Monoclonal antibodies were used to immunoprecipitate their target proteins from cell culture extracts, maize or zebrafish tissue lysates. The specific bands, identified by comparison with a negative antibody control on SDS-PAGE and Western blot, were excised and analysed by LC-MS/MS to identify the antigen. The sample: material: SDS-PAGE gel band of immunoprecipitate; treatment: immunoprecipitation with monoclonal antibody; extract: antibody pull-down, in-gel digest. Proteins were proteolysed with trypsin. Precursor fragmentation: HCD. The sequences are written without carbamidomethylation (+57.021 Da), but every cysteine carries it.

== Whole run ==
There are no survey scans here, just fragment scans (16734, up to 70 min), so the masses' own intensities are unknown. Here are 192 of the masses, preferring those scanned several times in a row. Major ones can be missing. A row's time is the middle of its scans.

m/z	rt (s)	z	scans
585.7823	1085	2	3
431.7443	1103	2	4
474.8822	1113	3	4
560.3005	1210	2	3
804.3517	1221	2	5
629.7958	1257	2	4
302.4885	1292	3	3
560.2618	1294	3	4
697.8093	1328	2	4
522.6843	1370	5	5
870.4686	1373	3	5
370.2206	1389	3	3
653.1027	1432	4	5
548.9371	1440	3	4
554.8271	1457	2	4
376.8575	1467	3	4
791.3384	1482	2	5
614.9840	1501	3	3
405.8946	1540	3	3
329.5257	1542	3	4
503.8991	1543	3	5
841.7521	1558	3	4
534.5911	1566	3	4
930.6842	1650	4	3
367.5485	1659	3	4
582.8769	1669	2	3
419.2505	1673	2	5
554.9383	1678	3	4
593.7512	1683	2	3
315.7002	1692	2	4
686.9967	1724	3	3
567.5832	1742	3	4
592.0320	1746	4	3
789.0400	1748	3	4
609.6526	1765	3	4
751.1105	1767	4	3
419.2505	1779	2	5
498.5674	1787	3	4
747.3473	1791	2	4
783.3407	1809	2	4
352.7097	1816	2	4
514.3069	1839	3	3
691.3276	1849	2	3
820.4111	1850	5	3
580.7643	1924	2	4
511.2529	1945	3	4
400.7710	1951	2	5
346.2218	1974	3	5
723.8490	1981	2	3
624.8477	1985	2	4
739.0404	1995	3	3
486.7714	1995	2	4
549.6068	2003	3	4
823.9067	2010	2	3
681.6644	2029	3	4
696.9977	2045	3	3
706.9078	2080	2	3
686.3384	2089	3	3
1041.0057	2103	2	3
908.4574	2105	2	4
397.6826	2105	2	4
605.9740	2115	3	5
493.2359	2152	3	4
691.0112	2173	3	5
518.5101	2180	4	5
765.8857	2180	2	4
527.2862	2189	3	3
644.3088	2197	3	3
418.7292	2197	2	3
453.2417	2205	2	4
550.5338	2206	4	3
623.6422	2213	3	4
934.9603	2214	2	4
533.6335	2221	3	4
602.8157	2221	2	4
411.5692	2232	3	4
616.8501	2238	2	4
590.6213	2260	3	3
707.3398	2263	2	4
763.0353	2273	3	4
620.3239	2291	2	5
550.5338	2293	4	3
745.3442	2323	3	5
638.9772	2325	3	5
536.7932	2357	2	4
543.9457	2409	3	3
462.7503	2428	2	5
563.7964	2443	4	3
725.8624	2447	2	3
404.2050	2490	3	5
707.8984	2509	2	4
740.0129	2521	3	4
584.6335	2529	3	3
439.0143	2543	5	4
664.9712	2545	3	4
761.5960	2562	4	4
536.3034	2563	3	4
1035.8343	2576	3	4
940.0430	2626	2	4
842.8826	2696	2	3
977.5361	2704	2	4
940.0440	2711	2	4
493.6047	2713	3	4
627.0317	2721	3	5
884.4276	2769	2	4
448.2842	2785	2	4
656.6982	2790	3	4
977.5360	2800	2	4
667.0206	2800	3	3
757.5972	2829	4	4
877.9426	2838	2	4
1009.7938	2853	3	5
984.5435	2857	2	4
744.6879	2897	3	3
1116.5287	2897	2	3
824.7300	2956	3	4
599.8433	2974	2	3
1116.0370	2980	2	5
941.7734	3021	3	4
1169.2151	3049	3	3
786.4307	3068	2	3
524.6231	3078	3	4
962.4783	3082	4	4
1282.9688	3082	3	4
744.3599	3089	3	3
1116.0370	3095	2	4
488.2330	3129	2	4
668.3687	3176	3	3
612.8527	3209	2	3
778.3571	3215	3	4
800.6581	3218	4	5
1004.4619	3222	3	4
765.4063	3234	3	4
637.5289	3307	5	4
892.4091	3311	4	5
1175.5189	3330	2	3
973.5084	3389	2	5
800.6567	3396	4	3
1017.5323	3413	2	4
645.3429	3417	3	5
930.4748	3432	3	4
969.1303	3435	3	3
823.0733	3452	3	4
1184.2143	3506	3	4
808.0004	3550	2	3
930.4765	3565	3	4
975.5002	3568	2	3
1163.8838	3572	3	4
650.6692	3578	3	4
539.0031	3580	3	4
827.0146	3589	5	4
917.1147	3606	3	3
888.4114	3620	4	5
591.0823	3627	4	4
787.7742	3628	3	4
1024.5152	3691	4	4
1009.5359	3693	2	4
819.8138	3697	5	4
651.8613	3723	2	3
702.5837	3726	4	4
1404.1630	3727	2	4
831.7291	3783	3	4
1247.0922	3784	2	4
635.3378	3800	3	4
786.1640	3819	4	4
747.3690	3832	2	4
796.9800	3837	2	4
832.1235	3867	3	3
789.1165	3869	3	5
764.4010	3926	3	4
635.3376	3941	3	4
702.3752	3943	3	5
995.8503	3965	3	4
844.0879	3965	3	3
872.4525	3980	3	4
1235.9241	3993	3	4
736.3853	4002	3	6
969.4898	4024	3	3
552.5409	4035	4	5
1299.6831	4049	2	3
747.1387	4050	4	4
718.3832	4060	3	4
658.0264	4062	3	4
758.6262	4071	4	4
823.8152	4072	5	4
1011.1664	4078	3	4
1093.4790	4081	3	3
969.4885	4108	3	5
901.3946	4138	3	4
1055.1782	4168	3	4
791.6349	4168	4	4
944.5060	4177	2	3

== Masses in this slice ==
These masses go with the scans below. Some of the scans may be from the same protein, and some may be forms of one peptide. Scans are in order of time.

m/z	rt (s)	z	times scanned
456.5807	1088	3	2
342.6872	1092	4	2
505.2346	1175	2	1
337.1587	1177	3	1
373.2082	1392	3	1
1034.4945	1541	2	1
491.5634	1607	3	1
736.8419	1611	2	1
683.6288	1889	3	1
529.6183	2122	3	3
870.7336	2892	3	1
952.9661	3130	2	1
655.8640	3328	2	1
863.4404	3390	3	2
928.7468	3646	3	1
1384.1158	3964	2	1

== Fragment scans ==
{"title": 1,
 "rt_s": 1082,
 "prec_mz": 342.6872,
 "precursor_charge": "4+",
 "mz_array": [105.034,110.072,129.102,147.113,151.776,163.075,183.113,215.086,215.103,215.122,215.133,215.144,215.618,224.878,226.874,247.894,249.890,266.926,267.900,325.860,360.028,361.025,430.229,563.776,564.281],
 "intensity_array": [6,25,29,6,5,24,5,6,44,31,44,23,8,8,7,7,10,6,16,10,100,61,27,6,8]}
Fragment ions: 110.072 is imm. H | 129.102 is y1-18 | 147.113 is y1 | 215.618 is y4^2 | 430.229 is y4 | 563.776 is y11^2 | 564.281 is y11^2 M+1
Leading candidate: KLDGASHTKPGEK
Posterior probability: 90%
From: Claspin (CLSPN, Q9HAW4, Homo sapiens)

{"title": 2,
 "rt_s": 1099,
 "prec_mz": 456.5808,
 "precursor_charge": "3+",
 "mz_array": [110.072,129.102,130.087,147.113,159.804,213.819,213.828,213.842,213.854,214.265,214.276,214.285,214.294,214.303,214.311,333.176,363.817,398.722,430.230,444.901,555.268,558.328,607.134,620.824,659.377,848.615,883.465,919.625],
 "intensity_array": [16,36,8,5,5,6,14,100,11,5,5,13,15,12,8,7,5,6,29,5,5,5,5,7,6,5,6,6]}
Fragment ions: 110.072 is imm. H | 129.102 is y1-18 | 130.087 is y1-17 | 147.113 is y1 | 333.176 is y3 | 398.722 is y7^2 | 430.230 is y4 | 558.328 is y5 | 659.377 is y6 | 883.465 is y8
Leading candidate: KLDGASHTKPGEK
Posterior probability: 99%
From: Claspin (CLSPN, Q9HAW4, Homo sapiens)

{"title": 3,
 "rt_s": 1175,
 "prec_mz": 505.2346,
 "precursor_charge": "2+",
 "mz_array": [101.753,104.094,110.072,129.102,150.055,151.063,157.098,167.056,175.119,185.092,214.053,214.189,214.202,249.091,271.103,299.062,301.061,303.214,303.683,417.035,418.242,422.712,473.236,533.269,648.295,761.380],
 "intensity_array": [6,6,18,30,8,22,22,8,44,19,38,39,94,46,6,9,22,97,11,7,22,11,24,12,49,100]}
Fragment ions: 175.119 is y1 | 185.092 is b2-64 | 249.091 is b2 | 303.214 is y2 | 418.242 is y3 | 473.236 is precursor-64^2 | 533.269 is y4 | 648.295 is y5 | 761.380 is y6
Leading candidate: TM[Oxidation]LDDDKR
Posterior probability: 99%
From: Claspin (CLSPN, Q9HAW4, Homo sapiens)

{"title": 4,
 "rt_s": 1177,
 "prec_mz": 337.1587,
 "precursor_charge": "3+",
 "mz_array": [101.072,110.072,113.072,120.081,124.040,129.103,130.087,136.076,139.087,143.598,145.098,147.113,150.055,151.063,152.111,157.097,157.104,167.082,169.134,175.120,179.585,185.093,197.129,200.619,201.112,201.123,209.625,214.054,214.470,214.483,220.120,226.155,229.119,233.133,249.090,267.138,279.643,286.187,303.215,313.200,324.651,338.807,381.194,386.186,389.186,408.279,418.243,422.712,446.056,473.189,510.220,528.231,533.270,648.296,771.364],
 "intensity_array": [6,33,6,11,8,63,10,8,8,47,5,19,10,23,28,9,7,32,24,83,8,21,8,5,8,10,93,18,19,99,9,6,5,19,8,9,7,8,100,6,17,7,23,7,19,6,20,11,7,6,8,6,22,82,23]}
The same neutral mass as scan 3, in a different charge state and at about the same time. Recurring here: that scan's b2, y1, y2, y3, y4 and y5.
Fragment ions: 143.598 is y2-17^2 | 152.111 is y2^2 | 175.120 is y1 | 185.093 is b2-64 | 200.619 is y3-18^2 | 201.112 is y3-17^2 | 201.123 is internal-LD-28 | 209.625 is y3^2 | 229.119 is internal-LD | 249.090 is b2 | 267.138 is y4^2 | 286.187 is y2-17 | 303.215 is y2 | 324.651 is y5^2 | 381.194 is y6^2 | 418.243 is y3 | 528.231 is b5-64 | 533.270 is y4 | 648.296 is y5
Leading candidate: TM[Oxidation]LDDDKR
Posterior probability: 99%
From: Claspin (CLSPN, Q9HAW4, Homo sapiens)

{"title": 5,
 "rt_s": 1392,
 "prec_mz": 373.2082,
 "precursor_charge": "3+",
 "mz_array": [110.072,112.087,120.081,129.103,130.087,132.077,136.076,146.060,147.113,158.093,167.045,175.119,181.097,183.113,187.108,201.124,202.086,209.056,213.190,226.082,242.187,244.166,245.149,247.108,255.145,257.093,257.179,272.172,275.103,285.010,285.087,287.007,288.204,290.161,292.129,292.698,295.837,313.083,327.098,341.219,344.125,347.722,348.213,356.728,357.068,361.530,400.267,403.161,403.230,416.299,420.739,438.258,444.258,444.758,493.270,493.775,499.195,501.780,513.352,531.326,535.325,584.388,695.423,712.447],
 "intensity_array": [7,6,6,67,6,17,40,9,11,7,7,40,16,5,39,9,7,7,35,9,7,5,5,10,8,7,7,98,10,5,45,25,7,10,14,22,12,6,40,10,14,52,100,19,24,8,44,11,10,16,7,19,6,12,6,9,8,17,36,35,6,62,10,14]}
Fragment ions: 112.087 is imm. R-17 | 136.076 is imm. Y | 158.093 is y1-17 | 175.119 is y1 | 226.082 is b2-17 | 242.187 is internal-LK | 255.145 is y2-17 | 257.179 is y4^2 | 272.172 is y2 | 292.129 is internal-QY | 292.698 is y5^2 | 348.213 is y6-17^2 | 356.728 is y6^2 | 400.267 is y3 | 438.258 is y7^2 | 493.775 is y8-17^2 | 513.352 is y4 | 584.388 is y5 | 695.423 is y6-17 | 712.447 is y6
Leading candidate: NQYQALKPR
Posterior probability: 99%
From: Claspin (CLSPN, Q9HAW4, Homo sapiens)

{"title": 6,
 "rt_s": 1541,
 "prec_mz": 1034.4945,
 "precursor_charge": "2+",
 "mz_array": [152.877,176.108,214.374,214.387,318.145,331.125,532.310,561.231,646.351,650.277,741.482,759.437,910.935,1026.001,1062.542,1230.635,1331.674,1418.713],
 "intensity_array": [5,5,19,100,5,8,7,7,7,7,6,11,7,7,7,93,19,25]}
Fragment ions: 318.145 is b3-18 | 331.125 is internal-SQD | 532.310 is y4 | 561.231 is b5-18 | 646.351 is y5 | 650.277 is b6 | 759.437 is y6 | 1062.542 is y9 | 1230.635 is y11 | 1331.674 is y12 | 1418.713 is y13
Leading candidate: FTSQDASTPASSELNKQEK
Posterior probability: 90%
From: Claspin (CLSPN, Q9HAW4, Homo sapiens)

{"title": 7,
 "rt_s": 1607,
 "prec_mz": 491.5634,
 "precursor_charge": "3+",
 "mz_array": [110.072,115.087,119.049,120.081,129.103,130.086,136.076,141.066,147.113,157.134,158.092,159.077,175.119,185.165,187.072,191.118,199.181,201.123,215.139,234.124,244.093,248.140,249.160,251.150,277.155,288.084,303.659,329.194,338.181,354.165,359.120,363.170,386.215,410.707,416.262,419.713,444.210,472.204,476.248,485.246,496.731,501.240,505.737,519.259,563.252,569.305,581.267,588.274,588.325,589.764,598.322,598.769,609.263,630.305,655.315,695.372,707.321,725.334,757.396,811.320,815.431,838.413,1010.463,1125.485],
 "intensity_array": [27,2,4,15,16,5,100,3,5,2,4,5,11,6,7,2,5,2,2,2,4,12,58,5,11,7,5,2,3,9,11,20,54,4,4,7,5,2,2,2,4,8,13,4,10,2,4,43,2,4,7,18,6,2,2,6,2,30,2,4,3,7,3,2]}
Fragment ions: 110.072 is imm. H | 136.076 is imm. Y | 158.092 is y1-17 | 159.077 is internal-AD-28 | 175.119 is y1 | 187.072 is internal-AD | 244.093 is internal-ADG | 249.160 is a2 | 251.150 is internal-LH | 277.155 is b2 | 288.084 is internal-DGD | 329.194 is y3 | 338.181 is internal-LHS | 354.165 is y7-18^2 | 359.120 is internal-ADGD | 363.170 is y7^2 | 386.215 is y4 | 410.707 is y8-18^2 | 419.713 is y8^2 | 496.731 is y10-18^2 | 501.240 is y5 | 505.737 is y10^2 | 563.252 is y11^2 | 588.274 is y6 | 589.764 is y12-18^2 | 598.769 is y12^2 | 655.315 is y13^2 | 707.321 is y7-18 | 725.334 is y7 | 838.413 is y8 | 1010.463 is y10 | 1125.485 is y11
Leading candidate: YLADGDLHSDGPGR
Posterior probability: 99%
From: Claspin (CLSPN, Q9HAW4, Homo sapiens)

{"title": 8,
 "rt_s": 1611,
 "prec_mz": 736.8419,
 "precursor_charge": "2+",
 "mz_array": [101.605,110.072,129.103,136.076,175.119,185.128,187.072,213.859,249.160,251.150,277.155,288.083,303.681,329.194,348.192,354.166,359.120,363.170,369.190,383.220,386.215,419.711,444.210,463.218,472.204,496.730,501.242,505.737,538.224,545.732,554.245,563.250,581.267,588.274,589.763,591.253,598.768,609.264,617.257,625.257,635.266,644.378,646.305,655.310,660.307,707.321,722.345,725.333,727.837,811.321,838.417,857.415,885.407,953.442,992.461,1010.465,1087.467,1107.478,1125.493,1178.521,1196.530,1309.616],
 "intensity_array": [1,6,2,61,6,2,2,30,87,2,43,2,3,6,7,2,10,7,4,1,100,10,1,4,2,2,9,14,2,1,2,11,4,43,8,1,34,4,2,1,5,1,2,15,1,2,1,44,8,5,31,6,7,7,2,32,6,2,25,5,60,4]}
Same neutral mass as scan 7, in a different charge state and at about the same time. Shared peaks include scan 7's y8, y8^2, y10, y10^2, y11, y11^2, y12^2 and y13^2.
Fragment ions: 110.072 is imm. H | 136.076 is imm. Y | 175.119 is y1 | 185.128 is internal-LA | 187.072 is internal-AD | 249.160 is a2 | 251.150 is internal-LH | 277.155 is b2 | 288.083 is internal-DGD | 329.194 is y3 | 348.192 is b3 | 354.166 is y7-18^2 | 359.120 is internal-ADGD | 363.170 is y7^2 | 369.190 is y4-17 | 386.215 is y4 | 419.711 is y8^2 | 463.218 is b4 | 496.730 is y10-18^2 | 501.242 is y5 | 505.737 is y10^2 | 554.245 is y11-18^2 | 563.250 is y11^2 | 588.274 is y6 | 589.763 is y12-18^2 | 598.768 is y12^2 | 617.257 is b6-18 | 635.266 is b6 | 646.305 is y13-18^2 | 655.310 is y13^2 | 707.321 is y7-18 | 725.333 is y7 | 727.837 is precursor-18^2 | 838.417 is y8 | 857.415 is a8 | 885.407 is b8 | 953.442 is y9 | 992.461 is y10-18 | 1010.465 is y10 | 1087.467 is b10 | 1107.478 is y11-18 | 1125.493 is y11 | 1178.521 is y12-18 | 1196.530 is y12 | 1309.616 is y13
Leading candidate: YLADGDLHSDGPGR
Posterior probability: 99%
From: Claspin (CLSPN, Q9HAW4, Homo sapiens)

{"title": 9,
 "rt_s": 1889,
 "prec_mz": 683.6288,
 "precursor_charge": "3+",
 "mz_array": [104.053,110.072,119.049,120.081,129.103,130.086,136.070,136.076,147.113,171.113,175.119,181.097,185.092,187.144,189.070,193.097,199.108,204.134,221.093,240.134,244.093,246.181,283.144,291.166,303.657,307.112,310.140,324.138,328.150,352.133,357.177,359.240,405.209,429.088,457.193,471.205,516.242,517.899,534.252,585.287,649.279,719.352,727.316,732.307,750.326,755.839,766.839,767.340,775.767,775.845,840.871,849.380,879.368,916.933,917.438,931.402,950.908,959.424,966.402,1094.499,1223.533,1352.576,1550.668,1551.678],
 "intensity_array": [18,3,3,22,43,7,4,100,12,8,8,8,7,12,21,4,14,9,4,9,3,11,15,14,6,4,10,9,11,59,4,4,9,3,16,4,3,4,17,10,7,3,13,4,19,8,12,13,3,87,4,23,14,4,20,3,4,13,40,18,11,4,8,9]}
Fragment ions: 104.053 is imm. M | 120.081 is imm. F | 129.103 is y1-18 | 130.086 is y1-17 | 136.076 is imm. Y | 147.113 is y1 | 171.113 is internal-PT-28 | 181.097 is internal-PT-18 | 189.070 is b2 | 193.097 is internal-GY-28 | 199.108 is internal-PT | 204.134 is y2 | 221.093 is internal-GY | 244.093 is internal-EN | 291.166 is y3 | 310.140 is internal-PTE-18 | 324.138 is a3 | 328.150 is internal-PTE | 352.133 is b3 | 405.209 is y4 | 457.193 is internal-PTEE | 516.242 is y5-18 | 534.252 is y5 | 585.287 is internal-PTEEK | 649.279 is y6 | 727.316 is y13^2 | 750.326 is y7 | 766.839 is y14-18^2 | 767.340 is y14-18^2 M+1 | 775.845 is y14^2 | 840.871 is y15-17^2 | 849.380 is y15^2 | 879.368 is y8 | 950.908 is y17-17^2 | 959.424 is y17^2 | 966.402 is y9 | 1094.499 is y10 | 1223.533 is y11 | 1352.576 is y12 | 1550.668 is y14 | 1551.678 is y14 M+1
Leading candidate: MGYFPTEEKSETDENSGK
Posterior probability: 99%
From: Claspin (CLSPN, Q9HAW4, Homo sapiens)

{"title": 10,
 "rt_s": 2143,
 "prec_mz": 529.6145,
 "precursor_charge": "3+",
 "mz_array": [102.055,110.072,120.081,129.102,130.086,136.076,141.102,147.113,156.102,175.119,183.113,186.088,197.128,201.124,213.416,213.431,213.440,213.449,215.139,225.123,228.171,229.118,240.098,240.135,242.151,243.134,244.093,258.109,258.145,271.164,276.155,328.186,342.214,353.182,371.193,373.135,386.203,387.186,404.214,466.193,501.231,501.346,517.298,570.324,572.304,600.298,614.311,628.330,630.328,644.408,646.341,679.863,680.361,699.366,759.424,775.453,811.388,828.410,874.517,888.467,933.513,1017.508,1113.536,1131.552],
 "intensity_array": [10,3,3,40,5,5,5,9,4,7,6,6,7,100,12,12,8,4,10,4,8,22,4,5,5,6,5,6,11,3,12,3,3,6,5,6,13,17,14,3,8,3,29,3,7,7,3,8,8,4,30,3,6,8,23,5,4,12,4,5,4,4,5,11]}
Fragment ions: 102.055 is imm. E | 129.102 is y1-18 | 130.086 is y1-17 | 147.113 is y1 | 201.124 is a2 | 215.139 is internal-EL-28 | 225.123 is internal-EL-18 | 228.171 is internal-VK | 229.118 is b2 | 240.098 is internal-QE-18 | 242.151 is internal-IQ | 243.134 is internal-EL | 244.093 is internal-NE | 258.109 is internal-QE | 258.145 is y2-18 | 276.155 is y2 | 328.186 is b3 | 342.214 is internal-VKN | 353.182 is internal-EIQ-18 | 371.193 is internal-EIQ | 373.135 is internal-NEE | 386.203 is y3-18 | 387.186 is y3-17 | 404.214 is y3 | 501.231 is internal-KNEE | 517.298 is y4 | 570.324 is b5 | 628.330 is y5-18 | 630.328 is y10^2 | 646.341 is y5 | 679.863 is y11^2 | 699.366 is b6 | 759.424 is y6 | 811.388 is b7-17 | 828.410 is b7 | 888.467 is y7 | 1017.508 is y8 | 1113.536 is y9-18 | 1131.552 is y9
Leading candidate: DLVKNEELEIQEK
Posterior probability: 99%
From: Claspin (CLSPN, Q9HAW4, Homo sapiens)

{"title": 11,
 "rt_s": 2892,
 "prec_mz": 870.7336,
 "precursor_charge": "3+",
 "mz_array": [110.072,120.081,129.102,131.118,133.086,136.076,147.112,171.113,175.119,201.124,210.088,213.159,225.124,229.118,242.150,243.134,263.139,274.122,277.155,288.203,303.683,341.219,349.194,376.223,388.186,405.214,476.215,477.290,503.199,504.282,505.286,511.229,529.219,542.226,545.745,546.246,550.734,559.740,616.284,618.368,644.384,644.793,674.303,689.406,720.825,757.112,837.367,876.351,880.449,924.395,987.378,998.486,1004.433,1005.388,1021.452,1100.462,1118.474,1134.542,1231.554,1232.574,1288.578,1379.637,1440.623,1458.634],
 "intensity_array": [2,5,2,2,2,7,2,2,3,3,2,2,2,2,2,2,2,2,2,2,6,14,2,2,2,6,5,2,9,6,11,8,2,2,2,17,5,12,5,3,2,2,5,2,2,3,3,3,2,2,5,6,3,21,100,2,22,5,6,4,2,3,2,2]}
Fragment ions: 110.072 is imm. H | 120.081 is imm. F | 136.076 is imm. Y | 171.113 is internal-IG | 175.119 is y1 | 225.124 is internal-EL-18 | 243.134 is internal-EL | 476.215 is internal-PSYQ | 503.199 is b9^2 | 511.229 is y8^2 | 529.219 is y4-17 | 546.246 is y4 | 550.734 is b10-18^2 | 559.740 is b10^2 | 616.284 is b11^2 | 644.793 is b12^2 | 674.303 is y5 | 837.367 is y6 | 876.351 is b8 | 924.395 is y7 | 987.378 is b9-18 | 1004.433 is y8-17 | 1005.388 is b9 | 1021.452 is y8 | 1100.462 is b10-18 | 1118.474 is b10 | 1134.542 is y9 | 1231.554 is b11 | 1232.574 is y22-17^2 | 1288.578 is b12 | 1379.637 is y12
Leading candidate: ESSHNSSFELIGSTIPSYQPCNR
Posterior probability: 99%
From: Claspin (CLSPN, Q9HAW4, Homo sapiens)

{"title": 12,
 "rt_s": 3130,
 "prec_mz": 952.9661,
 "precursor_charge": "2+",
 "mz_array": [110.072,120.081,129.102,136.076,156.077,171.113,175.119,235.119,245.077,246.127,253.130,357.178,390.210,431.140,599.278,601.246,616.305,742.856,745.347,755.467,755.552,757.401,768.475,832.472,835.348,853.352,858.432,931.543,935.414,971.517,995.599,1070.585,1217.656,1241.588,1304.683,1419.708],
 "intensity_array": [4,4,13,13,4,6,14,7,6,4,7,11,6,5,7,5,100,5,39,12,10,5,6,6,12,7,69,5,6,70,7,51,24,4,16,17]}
Fragment ions: 120.081 is imm. F | 171.113 is b2 | 175.119 is y1 | 245.077 is internal-DE | 357.178 is b4 | 390.210 is y3 | 431.140 is internal-ADED | 599.278 is y5-17 | 601.246 is b6 | 616.305 is y5 | 745.347 is y6 | 835.348 is b8 | 858.432 is y7 | 971.517 is y8 | 1070.585 is y9 | 1217.656 is y10 | 1304.683 is y11 | 1419.708 is y12
Leading candidate: LGADEDSFVILEPETNR
Posterior probability: 99%
From: Claspin (CLSPN, Q9HAW4, Homo sapiens)

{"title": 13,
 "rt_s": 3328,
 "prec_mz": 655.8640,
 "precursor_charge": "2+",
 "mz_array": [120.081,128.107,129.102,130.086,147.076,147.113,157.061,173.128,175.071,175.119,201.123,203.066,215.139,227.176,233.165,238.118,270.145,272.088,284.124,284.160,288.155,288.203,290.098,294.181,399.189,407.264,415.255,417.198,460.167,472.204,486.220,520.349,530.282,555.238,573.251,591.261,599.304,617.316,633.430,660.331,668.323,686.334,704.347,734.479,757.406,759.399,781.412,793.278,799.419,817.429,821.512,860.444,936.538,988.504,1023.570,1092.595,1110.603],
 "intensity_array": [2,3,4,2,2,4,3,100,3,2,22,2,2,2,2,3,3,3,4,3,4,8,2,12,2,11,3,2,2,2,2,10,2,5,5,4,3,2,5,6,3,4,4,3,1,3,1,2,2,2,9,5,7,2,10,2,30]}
Fragment ions: 120.081 is imm. F | 129.102 is y1-18 | 130.086 is y1-17 | 147.076 is internal-SS-28 | 147.113 is y1 | 157.061 is internal-SS-18 | 173.128 is a2 | 175.071 is internal-SS | 201.123 is b2 | 203.066 is internal-SD | 215.139 is internal-TL | 227.176 is internal-LL | 270.145 is b3-18 | 272.088 is internal-SSD-18 | 288.155 is b3 | 290.098 is internal-SSD | 294.181 is y2 | 407.264 is y3 | 415.255 is internal-STLL | 417.198 is internal-DSTL | 472.204 is b5-18 | 520.349 is y4 | 633.430 is y5 | 734.479 is y6 | 821.512 is y7 | 936.538 is y8 | 1023.570 is y9 | 1092.595 is y10-18 | 1110.603 is y10
Leading candidate: SLSSDSTLLLFK
Posterior probability: 99%
From: Claspin (CLSPN, Q9HAW4, Homo sapiens)

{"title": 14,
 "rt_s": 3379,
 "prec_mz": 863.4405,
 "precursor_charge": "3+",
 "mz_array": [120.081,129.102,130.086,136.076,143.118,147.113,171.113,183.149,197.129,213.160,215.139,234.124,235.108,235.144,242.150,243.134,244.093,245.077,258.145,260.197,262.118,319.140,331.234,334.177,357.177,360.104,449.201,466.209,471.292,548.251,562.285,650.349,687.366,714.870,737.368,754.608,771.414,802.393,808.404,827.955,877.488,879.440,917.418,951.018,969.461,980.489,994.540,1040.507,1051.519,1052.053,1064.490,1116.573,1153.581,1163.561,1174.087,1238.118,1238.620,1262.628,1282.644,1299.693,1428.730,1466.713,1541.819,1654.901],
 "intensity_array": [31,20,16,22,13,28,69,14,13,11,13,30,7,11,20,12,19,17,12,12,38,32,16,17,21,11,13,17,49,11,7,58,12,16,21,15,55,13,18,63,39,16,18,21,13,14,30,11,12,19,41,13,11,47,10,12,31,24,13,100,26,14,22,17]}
Relative to scan 12, this peptide measures about 683.38 Da heavier. The peaks in common include scan 12's b2 and b4. Shifted by that mass: that scan's y5 to 1299.693 (y11 here), y6 to 1428.730 (y12 here), y7 to 1541.819 (y13 here), y8 to 1654.901 (y14 here).
Fragment ions: 120.081 is imm. F | 129.102 is y1-18 | 130.086 is y1-17 | 143.118 is a2 | 147.113 is y1 | 171.113 is b2 | 213.160 is internal-VI | 215.139 is internal-LE-28 | 235.108 is internal-SF | 242.150 is b3 | 243.134 is internal-LE | 244.093 is internal-GAD | 245.077 is internal-DE | 260.197 is y2 | 331.234 is y3 | 334.177 is internal-SFV | 357.177 is b4 | 360.104 is internal-DED | 449.201 is internal-DSFV | 650.349 is y11^2 | 714.870 is y12^2 | 771.414 is y13^2 | 827.955 is y14^2 | 877.488 is y15^2 | 951.018 is y16^2 | 994.540 is y17^2 | 1052.053 is y18^2 | 1116.573 is y19^2 | 1174.087 is y20^2 | 1238.118 is y22^2 | 1238.620 is y22^2 M+1 | 1299.693 is y11 | 1428.730 is y12 | 1541.819 is y13 | 1654.901 is y14
Leading candidate: LGADEDSFVILEPETNRELEALK
Posterior probability: 99%
From: Claspin (CLSPN, Q9HAW4, Homo sapiens)

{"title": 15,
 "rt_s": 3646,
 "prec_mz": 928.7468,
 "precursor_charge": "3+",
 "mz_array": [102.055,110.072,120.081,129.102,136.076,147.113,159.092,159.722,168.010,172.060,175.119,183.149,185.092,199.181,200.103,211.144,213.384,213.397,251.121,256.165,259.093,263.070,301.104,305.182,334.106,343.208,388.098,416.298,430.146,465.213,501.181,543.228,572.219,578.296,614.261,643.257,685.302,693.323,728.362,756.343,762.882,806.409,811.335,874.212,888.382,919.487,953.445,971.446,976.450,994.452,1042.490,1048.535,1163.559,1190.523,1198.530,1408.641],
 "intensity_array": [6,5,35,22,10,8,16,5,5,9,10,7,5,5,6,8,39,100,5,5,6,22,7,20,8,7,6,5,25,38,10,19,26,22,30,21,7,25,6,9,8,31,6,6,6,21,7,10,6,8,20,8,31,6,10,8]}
Fragment ions: 102.055 is imm. E | 129.102 is y1-18 | 147.113 is y1 | 183.149 is a2 | 211.144 is b2 | 305.182 is y3 | 334.106 is internal-SMD | 465.213 is y4 | 578.296 is y5 | 693.323 is y6 | 728.362 is b7 | 806.409 is y7 | 919.487 is y8 | 953.445 is b9-18 | 971.446 is b9 | 1042.490 is b10 | 1048.535 is y9 | 1163.559 is y10 | 1408.641 is y12
Leading candidate: LPLASMDENAM[Oxidation]DANMDELLDLCTGK selected as M+1
Posterior probability: 75%
Lower-ranked matches: LPLASMDENAMDANM[Oxidation]DELLDLCTGK selected as M+1 (confidence 25%)
The peaks do not settle the modification site.
From: Claspin (CLSPN, Q9HAW4, Homo sapiens)

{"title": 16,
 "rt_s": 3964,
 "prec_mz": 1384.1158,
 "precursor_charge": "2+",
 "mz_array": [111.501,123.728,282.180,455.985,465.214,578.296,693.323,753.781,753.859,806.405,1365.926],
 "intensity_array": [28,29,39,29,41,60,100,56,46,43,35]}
Fragment ions: 282.180 is internal-PLA | 465.214 is y4 | 578.296 is y5 | 693.323 is y6 | 806.405 is y7
Leading candidate: LPLASMDENAMDANMDELLDLCTGK
Posterior probability: 60%
Lower-ranked matches: other (confidence 40%)
From: Claspin (CLSPN, Q9HAW4, Homo sapiens), if the peptide is right

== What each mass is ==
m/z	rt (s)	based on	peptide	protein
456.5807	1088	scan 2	KLDGASHTKPGEK	CLSPN
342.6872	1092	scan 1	KLDGASHTKPGEK	CLSPN
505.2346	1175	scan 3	TM[Oxidation]LDDDKR	CLSPN
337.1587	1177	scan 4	TM[Oxidation]LDDDKR	CLSPN
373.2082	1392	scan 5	NQYQALKPR	CLSPN
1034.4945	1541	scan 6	FTSQDASTPASSELNKQEK	CLSPN
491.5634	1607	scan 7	YLADGDLHSDGPGR	CLSPN
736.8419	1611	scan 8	YLADGDLHSDGPGR	CLSPN
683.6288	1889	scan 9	MGYFPTEEKSETDENSGK	CLSPN
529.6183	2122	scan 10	DLVKNEELEIQEK	CLSPN
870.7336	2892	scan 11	ESSHNSSFELIGSTIPSYQPCNR	CLSPN
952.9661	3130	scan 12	LGADEDSFVILEPETNR	CLSPN
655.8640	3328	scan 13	SLSSDSTLLLFK	CLSPN
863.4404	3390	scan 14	LGADEDSFVILEPETNRELEALK	CLSPN
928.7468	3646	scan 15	LPLASMDENAM[Oxidation]DANMDELLDLCTGK selected as M+1 (site uncertain)	CLSPN
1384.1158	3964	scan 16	LPLASMDENAMDANMDELLDLCTGK (uncertain)	CLSPN, if the peptide is right

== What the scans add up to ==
- Scans 1, 2, 3, 4, 5, 6, 7, 8, 9, 10, 11, 12, 13, 14 and 15: 12 peptides of Claspin (CLSPN, Q9HAW4, Homo sapiens). These scans cover residues 400-412, 510-532, 581-593, 718-729, 735-752, 769-791, 885-918, 948-966, 1105-1112 and 1121-1134 of its 1339 residues. Scan 16 may belong here too.